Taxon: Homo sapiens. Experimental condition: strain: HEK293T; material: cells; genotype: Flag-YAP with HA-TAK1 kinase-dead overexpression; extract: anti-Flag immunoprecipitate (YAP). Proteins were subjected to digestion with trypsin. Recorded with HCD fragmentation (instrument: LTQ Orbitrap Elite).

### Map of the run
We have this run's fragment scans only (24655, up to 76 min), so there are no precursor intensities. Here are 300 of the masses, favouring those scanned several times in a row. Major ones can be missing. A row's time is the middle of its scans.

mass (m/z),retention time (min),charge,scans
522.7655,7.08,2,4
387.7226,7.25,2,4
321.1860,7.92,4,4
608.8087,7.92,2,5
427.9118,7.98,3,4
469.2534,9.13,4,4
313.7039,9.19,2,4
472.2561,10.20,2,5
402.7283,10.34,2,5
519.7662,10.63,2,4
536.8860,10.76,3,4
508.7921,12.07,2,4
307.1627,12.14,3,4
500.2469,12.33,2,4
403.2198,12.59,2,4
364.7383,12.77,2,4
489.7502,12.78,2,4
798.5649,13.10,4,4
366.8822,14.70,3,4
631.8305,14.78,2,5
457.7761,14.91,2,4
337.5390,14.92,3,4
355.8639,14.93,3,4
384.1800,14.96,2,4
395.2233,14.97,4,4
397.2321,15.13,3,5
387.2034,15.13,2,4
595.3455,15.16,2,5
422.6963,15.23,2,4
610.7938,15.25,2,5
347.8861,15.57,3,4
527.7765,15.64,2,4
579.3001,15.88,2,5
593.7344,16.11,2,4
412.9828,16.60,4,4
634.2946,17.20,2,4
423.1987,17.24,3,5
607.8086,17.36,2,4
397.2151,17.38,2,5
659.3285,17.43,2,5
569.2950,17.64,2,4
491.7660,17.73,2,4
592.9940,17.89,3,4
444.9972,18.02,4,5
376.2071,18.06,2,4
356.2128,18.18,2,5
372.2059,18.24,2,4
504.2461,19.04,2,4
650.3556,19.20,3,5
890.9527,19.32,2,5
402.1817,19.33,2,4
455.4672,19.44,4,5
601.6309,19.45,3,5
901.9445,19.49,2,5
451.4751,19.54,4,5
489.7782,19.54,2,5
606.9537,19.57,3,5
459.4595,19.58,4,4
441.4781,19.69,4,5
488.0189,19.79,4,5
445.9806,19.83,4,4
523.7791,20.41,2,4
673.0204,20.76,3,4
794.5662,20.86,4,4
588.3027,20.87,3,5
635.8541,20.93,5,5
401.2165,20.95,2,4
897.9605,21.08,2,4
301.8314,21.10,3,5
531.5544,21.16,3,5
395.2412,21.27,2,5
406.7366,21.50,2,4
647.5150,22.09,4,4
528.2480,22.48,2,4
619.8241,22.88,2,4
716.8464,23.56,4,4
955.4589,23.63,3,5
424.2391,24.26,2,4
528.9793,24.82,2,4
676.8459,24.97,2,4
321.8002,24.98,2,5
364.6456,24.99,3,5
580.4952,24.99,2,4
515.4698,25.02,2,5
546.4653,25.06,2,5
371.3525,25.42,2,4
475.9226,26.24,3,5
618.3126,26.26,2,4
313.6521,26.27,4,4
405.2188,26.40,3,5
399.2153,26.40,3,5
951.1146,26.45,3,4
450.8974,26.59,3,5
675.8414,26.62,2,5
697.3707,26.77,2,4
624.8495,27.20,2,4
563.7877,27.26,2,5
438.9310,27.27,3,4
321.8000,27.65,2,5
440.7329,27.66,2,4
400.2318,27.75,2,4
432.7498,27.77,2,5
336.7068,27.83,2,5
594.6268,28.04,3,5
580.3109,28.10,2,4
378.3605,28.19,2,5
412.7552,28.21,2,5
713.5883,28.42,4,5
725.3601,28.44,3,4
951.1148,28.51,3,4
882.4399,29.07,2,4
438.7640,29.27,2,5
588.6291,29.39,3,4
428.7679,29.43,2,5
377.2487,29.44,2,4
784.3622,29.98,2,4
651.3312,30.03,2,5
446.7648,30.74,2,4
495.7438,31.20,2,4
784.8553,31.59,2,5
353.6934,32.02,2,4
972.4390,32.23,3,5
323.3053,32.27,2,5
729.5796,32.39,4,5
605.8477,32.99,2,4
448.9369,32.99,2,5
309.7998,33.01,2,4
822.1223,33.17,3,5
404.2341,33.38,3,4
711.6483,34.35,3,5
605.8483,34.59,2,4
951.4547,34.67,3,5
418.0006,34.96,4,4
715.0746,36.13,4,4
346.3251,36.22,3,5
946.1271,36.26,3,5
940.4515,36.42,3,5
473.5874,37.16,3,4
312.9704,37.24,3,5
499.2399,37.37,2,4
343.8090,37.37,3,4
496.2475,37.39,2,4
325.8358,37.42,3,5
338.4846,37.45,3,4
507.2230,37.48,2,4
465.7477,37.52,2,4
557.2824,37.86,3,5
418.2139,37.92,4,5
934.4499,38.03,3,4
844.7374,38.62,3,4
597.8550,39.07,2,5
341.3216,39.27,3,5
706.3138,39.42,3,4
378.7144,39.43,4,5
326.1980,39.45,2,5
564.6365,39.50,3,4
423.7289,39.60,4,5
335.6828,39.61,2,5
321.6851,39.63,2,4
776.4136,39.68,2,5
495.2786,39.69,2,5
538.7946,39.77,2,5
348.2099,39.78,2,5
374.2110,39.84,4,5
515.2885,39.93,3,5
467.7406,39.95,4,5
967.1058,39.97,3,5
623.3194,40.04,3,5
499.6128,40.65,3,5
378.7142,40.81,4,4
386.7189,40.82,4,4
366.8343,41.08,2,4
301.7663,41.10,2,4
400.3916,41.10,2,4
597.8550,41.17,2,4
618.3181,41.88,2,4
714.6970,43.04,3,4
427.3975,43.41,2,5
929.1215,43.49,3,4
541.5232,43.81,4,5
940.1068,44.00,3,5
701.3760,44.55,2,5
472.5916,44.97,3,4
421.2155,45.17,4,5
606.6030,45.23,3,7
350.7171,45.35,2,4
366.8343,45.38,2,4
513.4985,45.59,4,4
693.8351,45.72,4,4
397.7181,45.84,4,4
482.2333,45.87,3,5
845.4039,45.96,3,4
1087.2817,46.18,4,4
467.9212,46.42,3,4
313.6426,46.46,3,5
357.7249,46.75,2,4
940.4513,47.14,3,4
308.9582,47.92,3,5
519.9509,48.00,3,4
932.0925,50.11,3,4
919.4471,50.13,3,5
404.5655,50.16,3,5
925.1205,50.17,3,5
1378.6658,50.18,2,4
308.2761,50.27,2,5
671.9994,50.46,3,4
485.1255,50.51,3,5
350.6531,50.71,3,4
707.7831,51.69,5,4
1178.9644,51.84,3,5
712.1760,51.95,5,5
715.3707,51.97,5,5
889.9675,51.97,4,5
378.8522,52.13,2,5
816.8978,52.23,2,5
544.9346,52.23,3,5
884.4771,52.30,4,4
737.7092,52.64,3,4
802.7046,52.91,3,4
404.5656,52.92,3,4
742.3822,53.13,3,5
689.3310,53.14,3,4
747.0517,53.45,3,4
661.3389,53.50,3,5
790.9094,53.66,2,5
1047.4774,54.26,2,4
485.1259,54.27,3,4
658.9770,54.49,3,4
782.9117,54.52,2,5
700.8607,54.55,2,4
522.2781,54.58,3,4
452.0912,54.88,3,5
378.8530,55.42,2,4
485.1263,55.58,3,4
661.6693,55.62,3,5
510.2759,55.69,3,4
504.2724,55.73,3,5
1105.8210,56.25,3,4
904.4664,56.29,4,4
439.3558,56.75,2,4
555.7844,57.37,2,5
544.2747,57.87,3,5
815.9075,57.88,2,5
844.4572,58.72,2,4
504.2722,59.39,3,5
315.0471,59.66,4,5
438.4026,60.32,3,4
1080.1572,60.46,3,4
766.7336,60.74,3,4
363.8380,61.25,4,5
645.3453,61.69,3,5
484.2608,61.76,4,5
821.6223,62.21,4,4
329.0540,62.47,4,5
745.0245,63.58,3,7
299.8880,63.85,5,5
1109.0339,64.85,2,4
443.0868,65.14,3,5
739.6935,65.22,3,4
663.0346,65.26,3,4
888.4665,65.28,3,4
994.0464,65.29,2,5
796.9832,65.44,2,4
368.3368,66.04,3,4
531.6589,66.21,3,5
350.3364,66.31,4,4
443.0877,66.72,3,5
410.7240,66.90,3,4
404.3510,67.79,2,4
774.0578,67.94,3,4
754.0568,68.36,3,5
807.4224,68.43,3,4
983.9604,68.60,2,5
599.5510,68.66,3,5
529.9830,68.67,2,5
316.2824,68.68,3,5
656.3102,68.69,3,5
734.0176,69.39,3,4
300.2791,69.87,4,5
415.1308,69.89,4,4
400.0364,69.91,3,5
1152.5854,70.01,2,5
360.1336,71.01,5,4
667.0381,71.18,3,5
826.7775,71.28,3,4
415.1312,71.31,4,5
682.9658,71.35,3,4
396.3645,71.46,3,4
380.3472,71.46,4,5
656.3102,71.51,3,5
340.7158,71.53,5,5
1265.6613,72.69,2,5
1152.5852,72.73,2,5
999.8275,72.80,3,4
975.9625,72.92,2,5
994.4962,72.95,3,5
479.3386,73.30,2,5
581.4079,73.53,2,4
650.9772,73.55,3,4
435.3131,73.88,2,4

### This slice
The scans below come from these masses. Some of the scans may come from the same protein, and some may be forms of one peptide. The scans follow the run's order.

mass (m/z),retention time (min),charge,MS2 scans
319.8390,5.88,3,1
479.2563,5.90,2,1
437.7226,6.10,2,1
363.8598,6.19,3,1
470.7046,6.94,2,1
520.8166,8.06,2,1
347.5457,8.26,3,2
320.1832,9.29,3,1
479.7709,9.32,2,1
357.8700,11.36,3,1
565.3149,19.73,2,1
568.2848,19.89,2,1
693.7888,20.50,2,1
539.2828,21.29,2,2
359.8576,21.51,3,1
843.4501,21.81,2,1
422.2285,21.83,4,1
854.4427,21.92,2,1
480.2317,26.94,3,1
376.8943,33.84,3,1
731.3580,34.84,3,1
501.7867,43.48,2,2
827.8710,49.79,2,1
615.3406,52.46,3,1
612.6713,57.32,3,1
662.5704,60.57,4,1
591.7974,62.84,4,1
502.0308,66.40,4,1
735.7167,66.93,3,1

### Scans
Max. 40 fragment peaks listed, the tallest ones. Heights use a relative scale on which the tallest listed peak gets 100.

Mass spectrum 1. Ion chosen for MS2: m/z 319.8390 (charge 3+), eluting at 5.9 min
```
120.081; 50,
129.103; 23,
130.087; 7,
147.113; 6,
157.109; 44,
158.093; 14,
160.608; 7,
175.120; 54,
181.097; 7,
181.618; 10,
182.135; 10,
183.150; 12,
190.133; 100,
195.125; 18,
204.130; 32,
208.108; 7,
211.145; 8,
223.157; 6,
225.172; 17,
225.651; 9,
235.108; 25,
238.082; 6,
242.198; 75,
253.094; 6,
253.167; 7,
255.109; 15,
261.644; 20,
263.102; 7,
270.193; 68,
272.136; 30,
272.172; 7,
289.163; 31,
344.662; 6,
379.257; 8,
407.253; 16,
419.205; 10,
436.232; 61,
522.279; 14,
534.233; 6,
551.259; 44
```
Proposed peptides:
1. RLHDFNR [99%]
Assigned peaks:
242.198: a2
270.193: b2
436.232: y3
175.120: y1
120.081: Imm-F
551.259: y4
157.109: y1-H2O
204.130: b3++
289.163: y2
272.136: y2-NH3
235.108: internal DF-CO
261.644: b4++
195.125: b3-H2O++
407.253: b3
158.093: y1-NH3
522.279: b4
419.205: y3-NH3
379.257: a3
253.167: b2-NH3
263.102: internal DF
344.662: y5++
534.233: y4-NH3
253.094: internal HD

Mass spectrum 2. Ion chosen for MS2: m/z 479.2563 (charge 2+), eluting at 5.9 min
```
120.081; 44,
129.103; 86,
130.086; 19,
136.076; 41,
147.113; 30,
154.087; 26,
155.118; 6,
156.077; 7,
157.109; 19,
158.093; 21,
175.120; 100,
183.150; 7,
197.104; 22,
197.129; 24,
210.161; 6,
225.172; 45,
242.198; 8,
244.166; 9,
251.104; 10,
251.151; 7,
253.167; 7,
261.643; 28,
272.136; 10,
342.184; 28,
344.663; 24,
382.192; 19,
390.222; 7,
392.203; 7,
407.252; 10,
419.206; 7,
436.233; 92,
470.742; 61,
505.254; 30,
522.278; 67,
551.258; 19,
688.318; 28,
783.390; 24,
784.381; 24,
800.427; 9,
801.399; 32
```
The same neutral mass as scan 1, in a different charge state and at about the same time. Shared peaks include scan 1's b3, b4, b4++, y1, y3, y4 and y5++.
Proposed peptides:
1. RLHDFNR [99%]
Assigned peaks:
175.120: y1
436.233: y3
522.278: b4
470.742: p-NH3++
120.081: Imm-F
801.399: y6
505.254: b4-NH3
261.643: b4++
688.318: y5
783.390: b6
784.381: y6-NH3
344.663: y5++
158.093: y1-NH3
551.258: y4
157.109: y1-H2O
407.252: b3
272.136: y2-NH3
242.198: a2
253.167: b2-NH3
392.203: b6++
419.206: y3-NH3
251.151: internal LH
390.222: b3-NH3

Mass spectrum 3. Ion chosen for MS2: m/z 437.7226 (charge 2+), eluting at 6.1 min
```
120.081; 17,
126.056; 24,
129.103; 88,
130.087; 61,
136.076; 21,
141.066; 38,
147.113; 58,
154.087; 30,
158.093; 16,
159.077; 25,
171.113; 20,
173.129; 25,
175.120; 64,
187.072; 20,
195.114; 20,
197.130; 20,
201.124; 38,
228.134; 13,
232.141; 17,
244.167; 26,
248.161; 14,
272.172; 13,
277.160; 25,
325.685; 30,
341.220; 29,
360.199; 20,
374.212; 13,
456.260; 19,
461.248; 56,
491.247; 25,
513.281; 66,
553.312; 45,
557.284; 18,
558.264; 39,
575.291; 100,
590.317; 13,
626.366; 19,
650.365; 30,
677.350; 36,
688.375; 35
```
Proposed peptides:
1. ADINTQGR [99%]
Assigned peaks:
575.291: y5
175.120: y1
461.248: y4
558.264: y5-NH3
688.375: y6
159.077: a2
187.072: b2
360.199: y3
557.284: y5-H2O
232.141: y2
158.093: y1-NH3

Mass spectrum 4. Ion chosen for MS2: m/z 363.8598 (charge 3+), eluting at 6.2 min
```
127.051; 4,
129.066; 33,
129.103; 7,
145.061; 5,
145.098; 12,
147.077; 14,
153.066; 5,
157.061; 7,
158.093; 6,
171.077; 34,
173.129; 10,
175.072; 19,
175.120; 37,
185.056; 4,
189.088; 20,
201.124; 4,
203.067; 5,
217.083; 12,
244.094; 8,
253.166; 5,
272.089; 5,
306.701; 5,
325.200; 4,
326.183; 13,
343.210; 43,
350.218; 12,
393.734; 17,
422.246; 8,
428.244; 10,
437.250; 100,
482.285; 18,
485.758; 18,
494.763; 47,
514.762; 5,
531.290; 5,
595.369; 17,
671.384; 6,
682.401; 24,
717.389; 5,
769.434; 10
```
Proposed peptides:
1. TDSSSLRPAR [99%]
Assigned peaks:
437.250: y8++
494.763: y9++
343.210: y3
175.120: y1
682.401: y6-NH3
189.088: a2
175.072: internal SS
485.758: y9-H2O++
482.285: y4-NH3
393.734: y7++
595.369: y5-NH3
147.077: internal SS-CO
326.183: y3-NH3
217.083: b2
350.218: y6++
428.244: y8-H2O++
173.129: internal SL-CO
769.434: y7-NH3
157.061: internal SS-H2O
158.093: y1-NH3
203.067: internal DS
306.701: y5++
325.200: y3-H2O
185.056: internal DS-H2O
201.124: internal SL

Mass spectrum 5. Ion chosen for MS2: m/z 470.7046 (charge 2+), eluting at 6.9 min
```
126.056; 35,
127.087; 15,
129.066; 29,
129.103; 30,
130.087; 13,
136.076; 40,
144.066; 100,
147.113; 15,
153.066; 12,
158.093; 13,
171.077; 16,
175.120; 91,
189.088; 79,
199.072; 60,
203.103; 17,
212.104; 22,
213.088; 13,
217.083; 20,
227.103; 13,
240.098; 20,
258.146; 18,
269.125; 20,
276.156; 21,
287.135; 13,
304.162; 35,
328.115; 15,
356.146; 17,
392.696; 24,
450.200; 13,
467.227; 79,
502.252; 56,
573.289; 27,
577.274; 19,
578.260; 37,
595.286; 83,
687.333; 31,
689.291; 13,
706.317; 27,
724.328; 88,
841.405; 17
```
Proposed peptides:
1. DTEQYER [99%]
Assigned peaks:
175.120: y1
724.328: y5
595.286: y4
189.088: a2
467.227: y3
199.072: b2-H2O
136.076: Imm-Y
578.260: y4-NH3
304.162: y2
706.317: y5-H2O
217.083: b2
577.274: y4-H2O
328.115: b3-H2O
158.093: y1-NH3
450.200: y3-NH3
287.135: y2-NH3

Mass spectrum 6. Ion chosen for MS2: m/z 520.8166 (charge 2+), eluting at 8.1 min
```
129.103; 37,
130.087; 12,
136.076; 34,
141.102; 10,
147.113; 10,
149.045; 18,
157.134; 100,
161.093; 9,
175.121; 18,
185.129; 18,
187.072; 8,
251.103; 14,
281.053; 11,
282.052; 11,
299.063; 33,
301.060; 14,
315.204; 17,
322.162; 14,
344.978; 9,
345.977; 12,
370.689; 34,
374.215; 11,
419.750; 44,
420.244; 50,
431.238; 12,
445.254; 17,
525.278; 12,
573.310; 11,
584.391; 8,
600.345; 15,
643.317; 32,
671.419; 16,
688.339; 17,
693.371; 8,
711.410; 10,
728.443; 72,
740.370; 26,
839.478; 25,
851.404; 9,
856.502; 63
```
Proposed peptides:
1. AIQGSLRPAK [99%]
Assigned peaks:
157.134: a2
728.443: y7
856.502: y8
420.244: y8-NH3++
419.750: y8-H2O++
129.103: y1-H2O
839.478: y8-NH3
185.129: b2
315.204: y3
671.419: y6
130.087: y1-NH3
147.113: y1
584.391: y5

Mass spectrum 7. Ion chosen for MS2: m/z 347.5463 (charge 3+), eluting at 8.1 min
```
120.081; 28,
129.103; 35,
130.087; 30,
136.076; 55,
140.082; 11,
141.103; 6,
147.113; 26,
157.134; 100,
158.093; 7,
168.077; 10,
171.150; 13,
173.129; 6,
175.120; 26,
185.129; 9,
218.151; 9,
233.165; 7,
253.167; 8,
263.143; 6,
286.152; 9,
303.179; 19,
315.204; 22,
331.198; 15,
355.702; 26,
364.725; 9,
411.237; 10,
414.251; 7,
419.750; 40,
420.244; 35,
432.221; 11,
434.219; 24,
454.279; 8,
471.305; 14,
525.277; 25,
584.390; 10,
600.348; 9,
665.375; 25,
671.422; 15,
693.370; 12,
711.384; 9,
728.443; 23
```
The same neutral mass as scan 6, at another charge and at about the same time. The peaks in common include scan 6's b2, y1, y3, y5, y6 and y7.
Proposed peptides:
1. AIQGSLRPAK [99%]
Assigned peaks:
157.134: a2
419.750: y8-H2O++
420.244: y8-NH3++
129.103: y1-H2O
130.087: y1-NH3
147.113: y1
728.443: y7
315.204: y3
671.422: y6
471.305: y4
584.390: y5
364.725: y7++
185.129: b2
218.151: y2
454.279: y4-NH3

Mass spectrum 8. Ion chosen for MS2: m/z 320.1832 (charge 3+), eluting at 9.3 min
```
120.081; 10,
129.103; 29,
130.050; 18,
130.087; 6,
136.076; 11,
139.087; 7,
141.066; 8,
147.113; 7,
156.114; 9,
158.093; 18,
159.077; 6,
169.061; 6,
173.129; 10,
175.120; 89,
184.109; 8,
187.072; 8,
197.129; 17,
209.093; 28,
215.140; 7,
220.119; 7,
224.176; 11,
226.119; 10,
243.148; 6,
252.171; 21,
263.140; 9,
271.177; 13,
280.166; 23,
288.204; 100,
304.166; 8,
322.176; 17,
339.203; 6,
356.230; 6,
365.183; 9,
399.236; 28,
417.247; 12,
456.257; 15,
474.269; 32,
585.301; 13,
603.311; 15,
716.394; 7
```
Proposed peptides:
1. NKLEGEIR [99%]
Assigned peaks:
288.204: y2
175.120: y1
474.269: y4
399.236: y3-H2O
158.093: y1-NH3
456.257: y4-H2O
603.311: y5
271.177: y2-NH3
585.301: y5-H2O
417.247: y3
226.119: b2-NH3
263.140: b5-NH3++
187.072: internal EG
716.394: y6
159.077: internal EG-CO
356.230: b3
243.148: b2
169.061: internal EG-H2O
339.203: b3-NH3

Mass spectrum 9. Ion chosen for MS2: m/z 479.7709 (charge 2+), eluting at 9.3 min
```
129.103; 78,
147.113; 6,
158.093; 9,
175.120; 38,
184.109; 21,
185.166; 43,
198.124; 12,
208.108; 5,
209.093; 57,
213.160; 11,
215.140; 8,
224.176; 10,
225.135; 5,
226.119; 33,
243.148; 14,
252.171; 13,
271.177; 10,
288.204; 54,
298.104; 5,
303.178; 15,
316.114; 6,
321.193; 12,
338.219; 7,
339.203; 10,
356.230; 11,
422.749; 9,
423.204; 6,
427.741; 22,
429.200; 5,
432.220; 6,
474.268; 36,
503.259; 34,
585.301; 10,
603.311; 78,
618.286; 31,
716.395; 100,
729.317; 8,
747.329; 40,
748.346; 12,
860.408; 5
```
Same neutral mass as scan 8, in a different charge state and at about the same time. Recurring here: scan 8's b2, b3, y1, y2, y4, y5 and y6.
Proposed peptides:
1. NKLEGEIR [99%]
Assigned peaks:
716.395: y6
603.311: y5
288.204: y2
175.120: y1
474.268: y4
226.119: b2-NH3
243.148: b2
356.230: b3
271.177: y2-NH3
585.301: y5-H2O
339.203: b3-NH3
158.093: y1-NH3
422.749: y7++
338.219: b3-H2O
316.114: internal EGE
225.135: b2-H2O
298.104: internal EGE-H2O
429.200: internal LEGE

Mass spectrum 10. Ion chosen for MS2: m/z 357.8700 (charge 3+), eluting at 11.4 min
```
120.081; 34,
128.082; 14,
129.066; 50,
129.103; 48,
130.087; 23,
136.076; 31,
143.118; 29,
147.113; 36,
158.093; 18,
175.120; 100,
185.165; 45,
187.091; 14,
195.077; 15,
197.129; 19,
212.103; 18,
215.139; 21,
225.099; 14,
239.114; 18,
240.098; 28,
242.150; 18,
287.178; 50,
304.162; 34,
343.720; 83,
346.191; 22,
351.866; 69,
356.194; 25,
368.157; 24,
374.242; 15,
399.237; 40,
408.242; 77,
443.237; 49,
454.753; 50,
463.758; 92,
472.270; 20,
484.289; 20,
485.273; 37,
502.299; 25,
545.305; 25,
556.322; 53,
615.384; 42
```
Proposed peptides:
1. QQELLRQ[Deamidated]R [99%]
Assigned peaks:
175.120: y1
463.758: y7-NH3++
343.720: y5++
408.242: y6++
351.866: p-H2O+++
556.322: y4-NH3
287.178: y4++
443.237: y3-NH3
399.237: y6-H2O++
304.162: y2
240.098: b2-NH3
368.157: b3-H2O
472.270: y7++
239.114: b2-H2O
158.093: y1-NH3

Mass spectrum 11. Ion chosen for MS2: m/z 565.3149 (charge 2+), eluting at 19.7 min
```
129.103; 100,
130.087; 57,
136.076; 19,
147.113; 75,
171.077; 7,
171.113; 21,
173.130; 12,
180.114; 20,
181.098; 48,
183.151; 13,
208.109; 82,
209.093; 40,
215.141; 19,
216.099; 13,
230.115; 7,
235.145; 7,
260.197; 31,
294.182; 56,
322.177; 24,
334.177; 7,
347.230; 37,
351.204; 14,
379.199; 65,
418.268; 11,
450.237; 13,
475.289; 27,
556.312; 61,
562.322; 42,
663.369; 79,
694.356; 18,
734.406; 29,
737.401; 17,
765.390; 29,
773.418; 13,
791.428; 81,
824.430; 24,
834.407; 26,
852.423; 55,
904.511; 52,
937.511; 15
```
Proposed peptides:
1. QPLGATSGASLK [99%]
Assigned peaks:
129.103: y1-H2O
208.109: b2-H2O
791.428: y9
663.369: y7
147.113: y1
379.199: b4-NH3
556.312: p-H2O++
130.087: y1-NH3
852.423: b10-H2O
904.511: y10
562.322: y6
209.093: b2-NH3
347.230: y3
260.197: y2
765.390: b9-H2O
734.406: y8
475.289: y5
322.177: b3-NH3
171.113: internal LG
694.356: b8-H2O
216.099: internal SGA
450.237: b5-NH3
773.418: y9-H2O
418.268: y4
230.115: internal GAT

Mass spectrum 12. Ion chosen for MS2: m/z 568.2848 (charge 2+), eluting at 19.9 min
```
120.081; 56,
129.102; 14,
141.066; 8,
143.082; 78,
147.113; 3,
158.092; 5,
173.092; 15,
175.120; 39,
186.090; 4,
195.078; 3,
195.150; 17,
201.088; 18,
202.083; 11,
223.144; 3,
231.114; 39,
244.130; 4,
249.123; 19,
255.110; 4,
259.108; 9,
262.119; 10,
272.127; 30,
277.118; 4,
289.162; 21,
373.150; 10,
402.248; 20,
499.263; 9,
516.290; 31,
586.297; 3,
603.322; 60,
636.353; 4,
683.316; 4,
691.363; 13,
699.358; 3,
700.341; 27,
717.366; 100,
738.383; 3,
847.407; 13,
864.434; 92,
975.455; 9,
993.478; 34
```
Proposed peptides:
1. AAEFNSNLNR [90%]
Assigned peaks:
717.366: y6
864.434: y7
143.082: b2
603.322: y5
120.081: Imm-F
175.120: y1
993.478: y8
516.290: y4
272.127: b3
700.341: y6-NH3
289.162: y2
402.248: y3
249.123: internal EF-CO
201.088: internal AE
173.092: internal AE-CO
202.083: internal NS
262.119: internal FN
499.263: y4-NH3
259.108: internal EF-H2O
158.092: y1-NH3
244.130: a3
277.118: internal EF
699.358: y6-H2O
586.297: y5-NH3

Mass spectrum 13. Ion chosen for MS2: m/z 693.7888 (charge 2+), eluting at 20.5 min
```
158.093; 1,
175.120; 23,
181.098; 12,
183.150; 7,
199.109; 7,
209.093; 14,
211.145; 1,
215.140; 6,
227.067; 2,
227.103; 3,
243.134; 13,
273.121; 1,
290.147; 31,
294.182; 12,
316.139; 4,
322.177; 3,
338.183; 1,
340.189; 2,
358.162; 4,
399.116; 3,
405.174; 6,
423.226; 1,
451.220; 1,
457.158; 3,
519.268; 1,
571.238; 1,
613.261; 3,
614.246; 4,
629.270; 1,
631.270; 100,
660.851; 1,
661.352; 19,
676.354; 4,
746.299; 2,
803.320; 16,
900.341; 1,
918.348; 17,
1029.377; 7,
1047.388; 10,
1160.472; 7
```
Proposed peptides:
1. EPLEDGDPEDDR [99%]
Assigned peaks:
631.270: y5
290.147: y2
175.120: y1
918.348: y8
803.320: y7
209.093: b2-H2O
243.134: internal LE
1047.388: y9
199.109: a2
1160.472: y10
183.150: internal PL-CO
1029.377: y9-H2O
215.140: internal LE-CO
405.174: y3
614.246: y5-NH3
358.162: internal LED
227.103: b2
322.177: b3-H2O
457.158: internal DPED
613.261: y5-H2O
340.189: b3
746.299: y6
211.145: internal PL
451.220: b4-H2O
273.121: y2-NH3
158.093: y1-NH3
900.341: y8-H2O
629.270: y11++

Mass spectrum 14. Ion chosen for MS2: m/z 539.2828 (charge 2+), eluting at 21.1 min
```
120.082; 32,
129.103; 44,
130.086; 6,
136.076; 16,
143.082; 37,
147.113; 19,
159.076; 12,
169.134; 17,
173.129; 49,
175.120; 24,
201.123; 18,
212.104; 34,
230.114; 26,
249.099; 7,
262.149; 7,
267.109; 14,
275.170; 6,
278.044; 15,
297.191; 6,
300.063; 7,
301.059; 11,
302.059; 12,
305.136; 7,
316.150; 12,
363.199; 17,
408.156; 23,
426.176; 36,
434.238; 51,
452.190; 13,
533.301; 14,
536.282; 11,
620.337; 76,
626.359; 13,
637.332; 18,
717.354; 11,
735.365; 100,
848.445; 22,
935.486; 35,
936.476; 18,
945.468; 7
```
Proposed peptides:
1. AASLDSVATSR [99%]
Assigned peaks:
735.365: y7
620.337: y6
434.238: y4
173.129: internal SL-CO
143.082: b2
935.486: y9
212.104: b3-H2O
230.114: b3
175.120: y1
848.445: y8
201.123: internal SL
363.199: y3
533.301: y5
316.150: internal SLD
159.076: internal AS
717.354: y7-H2O
262.149: y2

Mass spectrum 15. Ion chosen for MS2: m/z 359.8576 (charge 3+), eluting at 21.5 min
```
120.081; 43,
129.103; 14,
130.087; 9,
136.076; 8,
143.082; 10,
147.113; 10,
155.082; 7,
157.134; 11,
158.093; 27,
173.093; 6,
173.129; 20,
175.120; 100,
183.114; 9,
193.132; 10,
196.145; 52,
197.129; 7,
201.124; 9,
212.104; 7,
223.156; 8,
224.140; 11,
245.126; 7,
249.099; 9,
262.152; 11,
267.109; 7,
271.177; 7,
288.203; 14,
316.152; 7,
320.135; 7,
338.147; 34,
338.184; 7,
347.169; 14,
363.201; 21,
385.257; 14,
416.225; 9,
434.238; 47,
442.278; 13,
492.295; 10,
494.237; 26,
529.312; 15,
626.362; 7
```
The same neutral mass as scan 14, in a different charge state and at about the same time. Shared peaks include scan 14's b2, y1, y2, y3 and y4.
Proposed peptides:
1. AASLDSVATSR [99%]
Assigned peaks:
175.120: y1
434.238: y4
158.093: y1-NH3
363.201: y3
262.152: y2
143.082: b2
416.225: y4-H2O
316.152: internal SLD
212.104: b3-H2O
245.126: y2-NH3

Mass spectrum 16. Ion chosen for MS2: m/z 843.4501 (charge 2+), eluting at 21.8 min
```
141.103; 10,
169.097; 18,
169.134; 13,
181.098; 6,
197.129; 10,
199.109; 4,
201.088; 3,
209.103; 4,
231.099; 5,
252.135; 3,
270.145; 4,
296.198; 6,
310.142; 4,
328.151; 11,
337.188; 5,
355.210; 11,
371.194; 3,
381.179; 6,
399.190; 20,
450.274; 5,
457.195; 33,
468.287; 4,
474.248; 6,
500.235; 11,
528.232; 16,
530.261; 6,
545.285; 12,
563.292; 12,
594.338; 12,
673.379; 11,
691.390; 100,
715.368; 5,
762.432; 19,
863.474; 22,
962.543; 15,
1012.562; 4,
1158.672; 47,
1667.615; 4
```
Proposed peptides:
1. APTEEPVVTAPPAAHAK [99%]
Assigned peaks:
691.390: y7
1158.672: y12
457.195: internal PTEE
863.474: y9
399.190: b4
762.432: y8
169.097: b2
528.232: b5
962.543: y10
169.134: internal PV-CO
545.285: internal PPAAHA
594.338: y6
328.151: internal PTE
500.235: a5
355.210: y3
197.129: internal PV
141.103: a2
296.198: internal PVV
181.098: internal PT-H2O
381.179: b4-H2O
474.248: internal PPAAH
337.188: internal APPA
231.099: internal TE
270.145: b3
310.142: internal PTE-H2O
199.109: internal PT
468.287: internal PVVTA
209.103: internal AH
252.135: b3-H2O
371.194: a4

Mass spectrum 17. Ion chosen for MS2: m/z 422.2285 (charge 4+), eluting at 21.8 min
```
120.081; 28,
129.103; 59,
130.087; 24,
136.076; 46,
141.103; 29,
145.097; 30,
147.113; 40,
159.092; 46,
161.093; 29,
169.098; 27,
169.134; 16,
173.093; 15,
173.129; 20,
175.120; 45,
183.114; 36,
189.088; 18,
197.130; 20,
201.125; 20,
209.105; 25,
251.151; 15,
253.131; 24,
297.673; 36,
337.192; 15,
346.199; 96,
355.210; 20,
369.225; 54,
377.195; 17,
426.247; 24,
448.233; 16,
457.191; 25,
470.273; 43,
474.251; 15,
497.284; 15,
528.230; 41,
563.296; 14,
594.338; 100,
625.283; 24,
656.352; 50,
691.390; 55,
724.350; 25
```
The same neutral mass as scan 16, in a different charge state and at about the same time. The peaks in common include that scan's b2, b5, y3, y6 and y7.
Proposed peptides:
1. APTEEPVVTAPPAAHAK [99%]
Assigned peaks:
594.338: y6
346.199: y7++
129.103: y1-H2O
691.390: y7
528.230: b5
147.113: y1
297.673: y6++
145.097: internal TA-CO
141.103: a2
169.098: b2
209.105: internal AH
457.191: internal PTEE
724.350: b7
130.087: y1-NH3
426.247: y4
625.283: b6
201.125: y2-NH3
355.210: y3
197.130: internal PV
377.195: internal PAAH
169.134: internal PV-CO
448.233: internal PAAHA
173.093: internal TA
497.284: y5

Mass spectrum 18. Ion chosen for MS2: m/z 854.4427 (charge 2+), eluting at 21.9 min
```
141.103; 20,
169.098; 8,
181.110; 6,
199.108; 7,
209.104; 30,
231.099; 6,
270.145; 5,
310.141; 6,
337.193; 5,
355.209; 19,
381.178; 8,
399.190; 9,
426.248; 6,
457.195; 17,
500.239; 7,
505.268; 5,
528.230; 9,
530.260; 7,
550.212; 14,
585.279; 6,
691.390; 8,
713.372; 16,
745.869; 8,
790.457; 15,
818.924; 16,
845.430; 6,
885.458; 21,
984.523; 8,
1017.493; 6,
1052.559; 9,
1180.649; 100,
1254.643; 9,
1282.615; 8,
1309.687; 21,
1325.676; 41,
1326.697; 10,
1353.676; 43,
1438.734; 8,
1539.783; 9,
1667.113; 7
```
Proposed peptides: no peptide assigned

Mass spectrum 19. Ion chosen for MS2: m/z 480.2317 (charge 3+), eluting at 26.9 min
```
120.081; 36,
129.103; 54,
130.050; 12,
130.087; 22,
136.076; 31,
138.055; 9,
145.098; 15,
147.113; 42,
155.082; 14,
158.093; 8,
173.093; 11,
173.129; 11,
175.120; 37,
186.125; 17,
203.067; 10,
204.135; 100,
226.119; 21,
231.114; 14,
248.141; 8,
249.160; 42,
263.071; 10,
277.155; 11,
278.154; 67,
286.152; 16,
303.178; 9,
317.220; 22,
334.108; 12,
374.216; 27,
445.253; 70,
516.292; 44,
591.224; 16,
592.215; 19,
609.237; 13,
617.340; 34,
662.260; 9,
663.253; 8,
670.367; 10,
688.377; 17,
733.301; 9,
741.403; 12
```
Proposed peptides:
1. QFAM[Oxidation]DAAATAAAQR [99%]
Assigned peaks:
445.253: y4
516.292: y5
175.120: y1
120.081: Imm-F
617.340: y6
374.216: y3
592.215: b5-NH3
688.377: y7
591.224: b5-H2O
286.152: y2-NH3
145.098: internal AT-CO
155.082: internal AT-H2O
609.237: b5
334.108: internal AM[Oxidation]D
741.403: y8-H2O
173.093: internal AT
670.367: y7-H2O
263.071: internal M[Oxidation]D
303.178: y2
733.301: b7-H2O
662.260: b6-H2O
663.253: b6-NH3
248.141: a2
158.093: y1-NH3

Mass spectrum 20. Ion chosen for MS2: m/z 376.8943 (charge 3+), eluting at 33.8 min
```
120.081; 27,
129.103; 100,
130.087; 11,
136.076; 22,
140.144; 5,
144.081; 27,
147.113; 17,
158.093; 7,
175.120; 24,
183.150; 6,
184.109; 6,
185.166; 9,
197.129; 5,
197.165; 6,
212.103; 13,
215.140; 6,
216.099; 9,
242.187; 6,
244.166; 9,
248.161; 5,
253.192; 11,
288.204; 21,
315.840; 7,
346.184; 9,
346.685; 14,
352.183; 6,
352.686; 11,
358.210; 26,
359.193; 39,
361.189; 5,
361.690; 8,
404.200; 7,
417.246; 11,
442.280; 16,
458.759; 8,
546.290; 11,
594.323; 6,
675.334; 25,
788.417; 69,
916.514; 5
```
Proposed peptides:
1. VIKLEEELR [99%]
Assigned peaks:
788.417: y6
675.334: y5
175.120: y1
288.204: y2
417.246: y3
546.290: y4
185.166: a2
458.759: y7++
158.093: y1-NH3
916.514: y7

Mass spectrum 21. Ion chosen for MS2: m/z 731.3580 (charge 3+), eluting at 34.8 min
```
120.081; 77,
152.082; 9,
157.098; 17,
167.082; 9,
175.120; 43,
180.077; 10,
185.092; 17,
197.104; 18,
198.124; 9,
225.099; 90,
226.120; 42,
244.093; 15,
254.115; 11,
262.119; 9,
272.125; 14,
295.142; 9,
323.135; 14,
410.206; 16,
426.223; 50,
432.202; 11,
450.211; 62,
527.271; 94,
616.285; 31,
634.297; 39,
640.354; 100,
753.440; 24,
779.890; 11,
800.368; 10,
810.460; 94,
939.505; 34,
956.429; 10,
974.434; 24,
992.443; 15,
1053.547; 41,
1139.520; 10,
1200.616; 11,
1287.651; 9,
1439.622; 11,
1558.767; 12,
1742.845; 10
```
Proposed peptides:
1. HSPQPSPSSSFNEGLLTGGHR [99%]
Assigned peaks:
640.354: y6
527.271: y5
810.460: y8
225.099: b2
120.081: Imm-F
450.211: b4
426.223: y4
175.120: y1
226.120: internal PQ
1053.547: y10
634.297: b6
939.505: y9
616.285: b6-H2O
753.440: y7
974.434: b10-H2O
197.104: a2
185.092: internal SP
157.098: internal SP-CO
410.206: internal SPQP
244.093: internal NE
992.443: b10
272.125: internal SPS
1558.767: y15
254.115: internal SPS-H2O
779.890: y15++
432.202: b4-H2O
1200.616: y11
1439.622: b14
1139.520: b11
1742.845: y17
800.368: b8-H2O
198.124: internal PQ-CO
167.082: internal SP-H2O
262.119: internal FN
1287.651: y12

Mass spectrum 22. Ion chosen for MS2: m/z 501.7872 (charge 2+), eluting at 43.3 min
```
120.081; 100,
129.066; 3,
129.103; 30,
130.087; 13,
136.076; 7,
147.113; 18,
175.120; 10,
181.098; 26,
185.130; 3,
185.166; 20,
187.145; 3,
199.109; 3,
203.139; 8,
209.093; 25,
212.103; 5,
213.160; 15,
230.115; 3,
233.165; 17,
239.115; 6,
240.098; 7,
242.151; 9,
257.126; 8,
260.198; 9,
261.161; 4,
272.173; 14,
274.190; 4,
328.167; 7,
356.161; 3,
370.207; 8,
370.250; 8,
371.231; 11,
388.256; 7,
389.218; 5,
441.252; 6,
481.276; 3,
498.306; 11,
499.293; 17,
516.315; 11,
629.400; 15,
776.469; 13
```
Proposed peptides:
1. EPFLQQLK [98%]
Assigned peaks:
120.081: Imm-F
129.103: y1-H2O
209.093: b2-H2O
147.113: y1
499.293: y4-NH3
233.165: internal FL-CO
629.400: y5
776.469: y6
130.087: y1-NH3
516.315: y4
371.231: y3-NH3
498.306: y4-H2O
242.151: internal LQ
260.198: y2
370.207: internal LQQ
257.126: internal QQ
388.256: y3
389.218: internal FLQ
261.161: internal FL
199.109: a2
356.161: b3-H2O

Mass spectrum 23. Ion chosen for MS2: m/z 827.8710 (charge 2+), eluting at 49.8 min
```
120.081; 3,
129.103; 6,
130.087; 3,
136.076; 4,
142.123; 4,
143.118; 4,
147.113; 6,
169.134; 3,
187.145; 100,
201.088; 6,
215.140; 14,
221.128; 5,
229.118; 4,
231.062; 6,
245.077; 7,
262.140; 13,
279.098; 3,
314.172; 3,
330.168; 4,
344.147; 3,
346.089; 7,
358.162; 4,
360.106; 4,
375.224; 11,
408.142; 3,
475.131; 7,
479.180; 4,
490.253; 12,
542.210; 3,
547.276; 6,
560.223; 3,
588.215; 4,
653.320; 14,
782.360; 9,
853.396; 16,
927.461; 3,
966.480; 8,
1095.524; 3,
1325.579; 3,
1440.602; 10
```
Proposed peptides:
1. TLDDDELAEYDLDK [99%]
Assigned peaks:
187.145: a2
853.396: y7
215.140: b2
653.320: y5
262.140: y2
490.253: y4
375.224: y3
1440.602: y12
782.360: y6
966.480: y8
346.089: internal DDD
245.077: internal DE
475.131: internal DDDE
129.103: y1-H2O
231.062: internal DD
147.113: y1
201.088: internal AE
360.106: internal DDE
479.180: internal AEYD
136.076: Imm-Y
330.168: b3
229.118: internal LD
358.162: internal DEL
344.147: internal LDD
408.142: internal EYD
279.098: internal YD
1325.579: y11
314.172: internal ELA
130.087: y1-NH3
1095.524: y9
560.223: b5
542.210: b5-H2O

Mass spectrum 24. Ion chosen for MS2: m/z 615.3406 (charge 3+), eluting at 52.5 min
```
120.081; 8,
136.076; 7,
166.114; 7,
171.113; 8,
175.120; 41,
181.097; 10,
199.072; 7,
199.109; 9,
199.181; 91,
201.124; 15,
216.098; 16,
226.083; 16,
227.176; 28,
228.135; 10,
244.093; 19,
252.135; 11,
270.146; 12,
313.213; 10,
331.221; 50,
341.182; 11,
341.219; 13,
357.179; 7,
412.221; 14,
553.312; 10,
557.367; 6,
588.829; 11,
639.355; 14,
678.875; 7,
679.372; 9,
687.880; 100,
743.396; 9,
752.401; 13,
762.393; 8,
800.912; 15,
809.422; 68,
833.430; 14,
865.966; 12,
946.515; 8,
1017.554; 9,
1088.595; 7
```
Proposed peptides:
1. IINEPTAAAIAYGLDRR [99%]
Assigned peaks:
687.880: y13++
199.181: a2
809.422: y15++
331.221: y2
175.120: y1
227.176: b2
244.093: internal NE
216.098: internal NE-CO
226.083: internal NE-H2O
800.912: y15-NH3++
639.355: y12++
833.430: y7-NH3
412.221: internal PTAAA
752.401: y14++
341.219: b3
865.966: y16++
270.146: internal PTA
341.182: internal PTAA
588.829: y11++
252.135: internal PTA-H2O
553.312: y10++
228.135: internal IN
181.097: internal PT-H2O
1017.554: y9-NH3
199.109: internal PT
679.372: y13-NH3++
743.396: y14-H2O++
171.113: internal GL
946.515: y8-NH3
762.393: y6-NH3
678.875: y13-H2O++
136.076: Imm-Y
166.114: y2++
1088.595: y10-NH3
357.179: internal INE

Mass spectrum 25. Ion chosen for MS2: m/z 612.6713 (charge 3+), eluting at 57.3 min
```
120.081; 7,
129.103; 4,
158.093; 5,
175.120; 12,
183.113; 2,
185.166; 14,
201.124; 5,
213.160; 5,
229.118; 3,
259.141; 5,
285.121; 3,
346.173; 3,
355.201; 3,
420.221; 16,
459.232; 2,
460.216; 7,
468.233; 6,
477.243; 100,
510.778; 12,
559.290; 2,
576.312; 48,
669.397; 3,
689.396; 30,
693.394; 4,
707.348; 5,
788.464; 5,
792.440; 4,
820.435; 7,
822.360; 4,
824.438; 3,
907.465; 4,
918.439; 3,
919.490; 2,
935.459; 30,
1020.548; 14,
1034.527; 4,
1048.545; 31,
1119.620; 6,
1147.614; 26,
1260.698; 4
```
Proposed peptides:
1. LDK[Formyl]AQIHDVVLVGGSTR [40%]
Assigned peaks:
477.243: y5
576.312: y6
1048.545: b9
689.396: y7
1147.614: b10
420.221: y4
1020.548: a9
185.166: internal VL-CO
175.120: y1
460.216: y5-NH3
1119.620: a10
259.141: y2-NH3
213.160: internal VL
788.464: y8
201.124: a2
158.093: y1-NH3
1260.698: b11
229.118: b2
346.173: y3-NH3
559.290: y6-NH3
459.232: y5-H2O

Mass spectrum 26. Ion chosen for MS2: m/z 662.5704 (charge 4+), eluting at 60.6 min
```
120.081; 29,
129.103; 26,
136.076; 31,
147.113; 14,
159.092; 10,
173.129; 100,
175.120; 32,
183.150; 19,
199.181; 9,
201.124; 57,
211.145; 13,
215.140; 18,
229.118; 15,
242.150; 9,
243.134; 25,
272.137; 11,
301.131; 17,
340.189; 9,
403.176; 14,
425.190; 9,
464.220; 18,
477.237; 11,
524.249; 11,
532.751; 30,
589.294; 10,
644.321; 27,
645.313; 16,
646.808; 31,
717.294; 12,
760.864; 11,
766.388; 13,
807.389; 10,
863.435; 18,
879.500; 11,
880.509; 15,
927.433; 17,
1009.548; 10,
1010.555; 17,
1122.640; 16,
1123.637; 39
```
Proposed peptides:
1. YHQHLQEQLDLDLSPLEYM[Oxidation]MK [50%]
2. YHQHLQEQLDLDLSPLEYMM[Oxidation]K [50%]
Assigned peaks (first sequence):
646.808: b10++
136.076: Imm-Y
532.751: b8++
644.321: b16+++
129.103: y1-H2O
464.220: y7++
863.435: y7-CH4SO
927.433: y7
301.131: b2
147.113: y1
717.294: y5
760.864: b12++
589.294: b9++
807.389: b6
425.190: y3
340.189: internal PLE

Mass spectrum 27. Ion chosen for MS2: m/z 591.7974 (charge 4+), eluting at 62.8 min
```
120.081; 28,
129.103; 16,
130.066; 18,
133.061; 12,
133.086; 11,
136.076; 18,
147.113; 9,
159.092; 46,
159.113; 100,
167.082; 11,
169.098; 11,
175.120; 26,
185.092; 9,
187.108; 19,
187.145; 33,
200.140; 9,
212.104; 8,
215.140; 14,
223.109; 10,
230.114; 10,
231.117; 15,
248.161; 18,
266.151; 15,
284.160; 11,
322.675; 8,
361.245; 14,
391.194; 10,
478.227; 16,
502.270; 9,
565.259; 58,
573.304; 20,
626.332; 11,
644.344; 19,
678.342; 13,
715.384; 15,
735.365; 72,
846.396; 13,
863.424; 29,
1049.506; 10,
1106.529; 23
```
Proposed peptides:
1. SVPSVFAAAAAGTQGWQGLSSSER [90%]
Assigned peaks:
159.113: a2
735.365: y7
565.259: y5
159.092: Imm-W
863.424: y8
120.081: Imm-F
175.120: y1
1106.529: y10
573.304: internal PSVFAA
187.108: b2
478.227: y4
266.151: b3-H2O
846.396: y8-NH3
678.342: y6
167.082: internal PS-H2O
169.098: b2-H2O
284.160: b3
391.194: y3
230.114: internal TQ
1049.506: y9
185.092: internal PS
502.270: internal PSVFA
212.104: internal TQ-H2O

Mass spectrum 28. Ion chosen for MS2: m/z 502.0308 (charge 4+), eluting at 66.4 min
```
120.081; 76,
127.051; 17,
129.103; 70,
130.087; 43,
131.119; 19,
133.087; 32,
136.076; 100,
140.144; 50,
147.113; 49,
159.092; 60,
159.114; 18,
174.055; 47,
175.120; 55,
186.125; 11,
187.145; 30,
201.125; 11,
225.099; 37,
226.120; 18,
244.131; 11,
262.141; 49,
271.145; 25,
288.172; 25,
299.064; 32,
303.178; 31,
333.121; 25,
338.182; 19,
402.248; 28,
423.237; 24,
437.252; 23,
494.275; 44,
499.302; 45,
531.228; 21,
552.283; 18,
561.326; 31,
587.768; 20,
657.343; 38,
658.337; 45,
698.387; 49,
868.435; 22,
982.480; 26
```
Proposed peptides:
1. IW[Dioxidation]NVHSVLNVLHSLVDK [35%]
Assigned peaks:
129.103: y1-H2O
159.092: Imm-W
262.141: y2
147.113: y1
698.387: y6
130.087: y1-NH3
561.326: y5
423.237: internal VHSV
437.252: internal HSVL
868.435: b7
338.182: internal LHS
244.131: y2-H2O

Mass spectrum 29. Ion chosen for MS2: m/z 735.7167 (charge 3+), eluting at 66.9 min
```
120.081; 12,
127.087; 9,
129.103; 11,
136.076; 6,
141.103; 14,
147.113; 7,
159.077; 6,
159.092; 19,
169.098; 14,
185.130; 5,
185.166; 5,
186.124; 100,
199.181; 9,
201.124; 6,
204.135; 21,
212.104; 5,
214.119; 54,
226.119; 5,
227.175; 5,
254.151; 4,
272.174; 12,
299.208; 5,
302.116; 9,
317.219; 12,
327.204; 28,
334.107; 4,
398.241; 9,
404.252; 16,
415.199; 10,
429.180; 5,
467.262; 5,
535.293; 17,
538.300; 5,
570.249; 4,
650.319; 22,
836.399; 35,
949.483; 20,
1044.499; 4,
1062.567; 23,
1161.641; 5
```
Proposed peptides:
1. NVLASASADNTVILWDMSLGK [99%]
Assigned peaks:
186.124: a2
214.119: b2
836.399: y7
327.204: b3
1062.567: y9
650.319: y6
204.135: y2
949.483: y8
159.092: Imm-W
535.293: y5
404.252: y4
317.219: y3
129.103: y1-H2O
415.199: internal LWD
398.241: b4
302.116: internal WD
199.181: internal IL-CO
147.113: y1
159.077: internal AS
201.124: internal TV
227.175: internal IL
185.130: internal LA
538.300: b6-H2O
299.208: a3
467.262: b5-H2O
1161.641: y10
1044.499: b11
334.107: internal DMS

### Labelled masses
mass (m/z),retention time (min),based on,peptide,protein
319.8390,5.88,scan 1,RLHDFNR,AMOTL1
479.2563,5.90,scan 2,RLHDFNR,AMOTL1
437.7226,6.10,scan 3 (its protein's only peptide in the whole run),ADINTQGR,WDCP (rests on one peptide)
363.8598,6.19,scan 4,TDSSSLRPAR,AMOTL1
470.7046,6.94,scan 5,DTEQYER,PWP1
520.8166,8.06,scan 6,AIQGSLRPAK,AMOTL2
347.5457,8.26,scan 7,AIQGSLRPAK,AMOTL2
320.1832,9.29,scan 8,NKLEGEIR,AMOTL1 (or a close relative)
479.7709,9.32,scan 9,NKLEGEIR,AMOTL1 (or a close relative)
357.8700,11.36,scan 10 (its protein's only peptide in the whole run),QQELLRQ[Deamidated]R,ACIN1 (rests on one peptide)
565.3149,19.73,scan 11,QPLGATSGASLK,NCOA5
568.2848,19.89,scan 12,AAEFNSNLNR,PHF10
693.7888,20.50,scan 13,EPLEDGDPEDDR,PWP1
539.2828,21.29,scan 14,AASLDSVATSR,AMOTL2
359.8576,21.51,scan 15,AASLDSVATSR,AMOTL2
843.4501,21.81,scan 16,APTEEPVVTAPPAAHAK,AMOTL2
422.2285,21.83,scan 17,APTEEPVVTAPPAAHAK,AMOTL2
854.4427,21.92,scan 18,no label,-
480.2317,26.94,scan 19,QFAM[Oxidation]DAAATAAAQR,AMOTL2
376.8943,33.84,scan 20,VIKLEEELR,AMOTL1
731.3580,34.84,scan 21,HSPQPSPSSSFNEGLLTGGHR,AMOTL2
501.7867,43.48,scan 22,EPFLQQLK,EIF3L
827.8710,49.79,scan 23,TLDDDELAEYDLDK,PWP1
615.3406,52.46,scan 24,IINEPTAAAIAYGLDRR,HSPA6
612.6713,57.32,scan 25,LDK[Formyl]AQIHDVVLVGGSTR (only a guess),"HSPA6, if the peptide is right"
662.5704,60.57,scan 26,YHQHLQEQLDLDLSPLEYM[Oxidation]MK (site uncertain),ABCF2
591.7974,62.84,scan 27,SVPSVFAAAAAGTQGWQGLSSSER,AMOTL2
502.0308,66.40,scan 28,IW[Dioxidation]NVHSVLNVLHSLVDK (only a guess),"EIF3L, if the peptide is right"
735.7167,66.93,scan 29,NVLASASADNTVILWDMSLGK,PWP1

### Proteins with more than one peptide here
- Scans 1, 2, 4, 8, 9 and 20: 4 peptides of Angiomotin-like protein 1 (AMOTL1, Q8IY63). These scans cover residues 502-516, 592-600 and 783-792 of its 956 residues. 1 of the peptides could also come from a close relative.
- Scans 5, 13, 23 and 29: 4 peptides of Periodic tryptophan protein 1 homolog (PWP1, Q13610). These scans cover residues 74-99, 134-140 and 270-290 of its 501 residues.
- Scans 6, 7, 14, 15, 16, 17, 19, 21 and 27: 6 peptides of Angiomotin-like protein 2 (AMOTL2, Q9Y2J4). These scans cover residues 581-594, 601-621, 657-690, 704-720 and 757-767 of its 779 residues.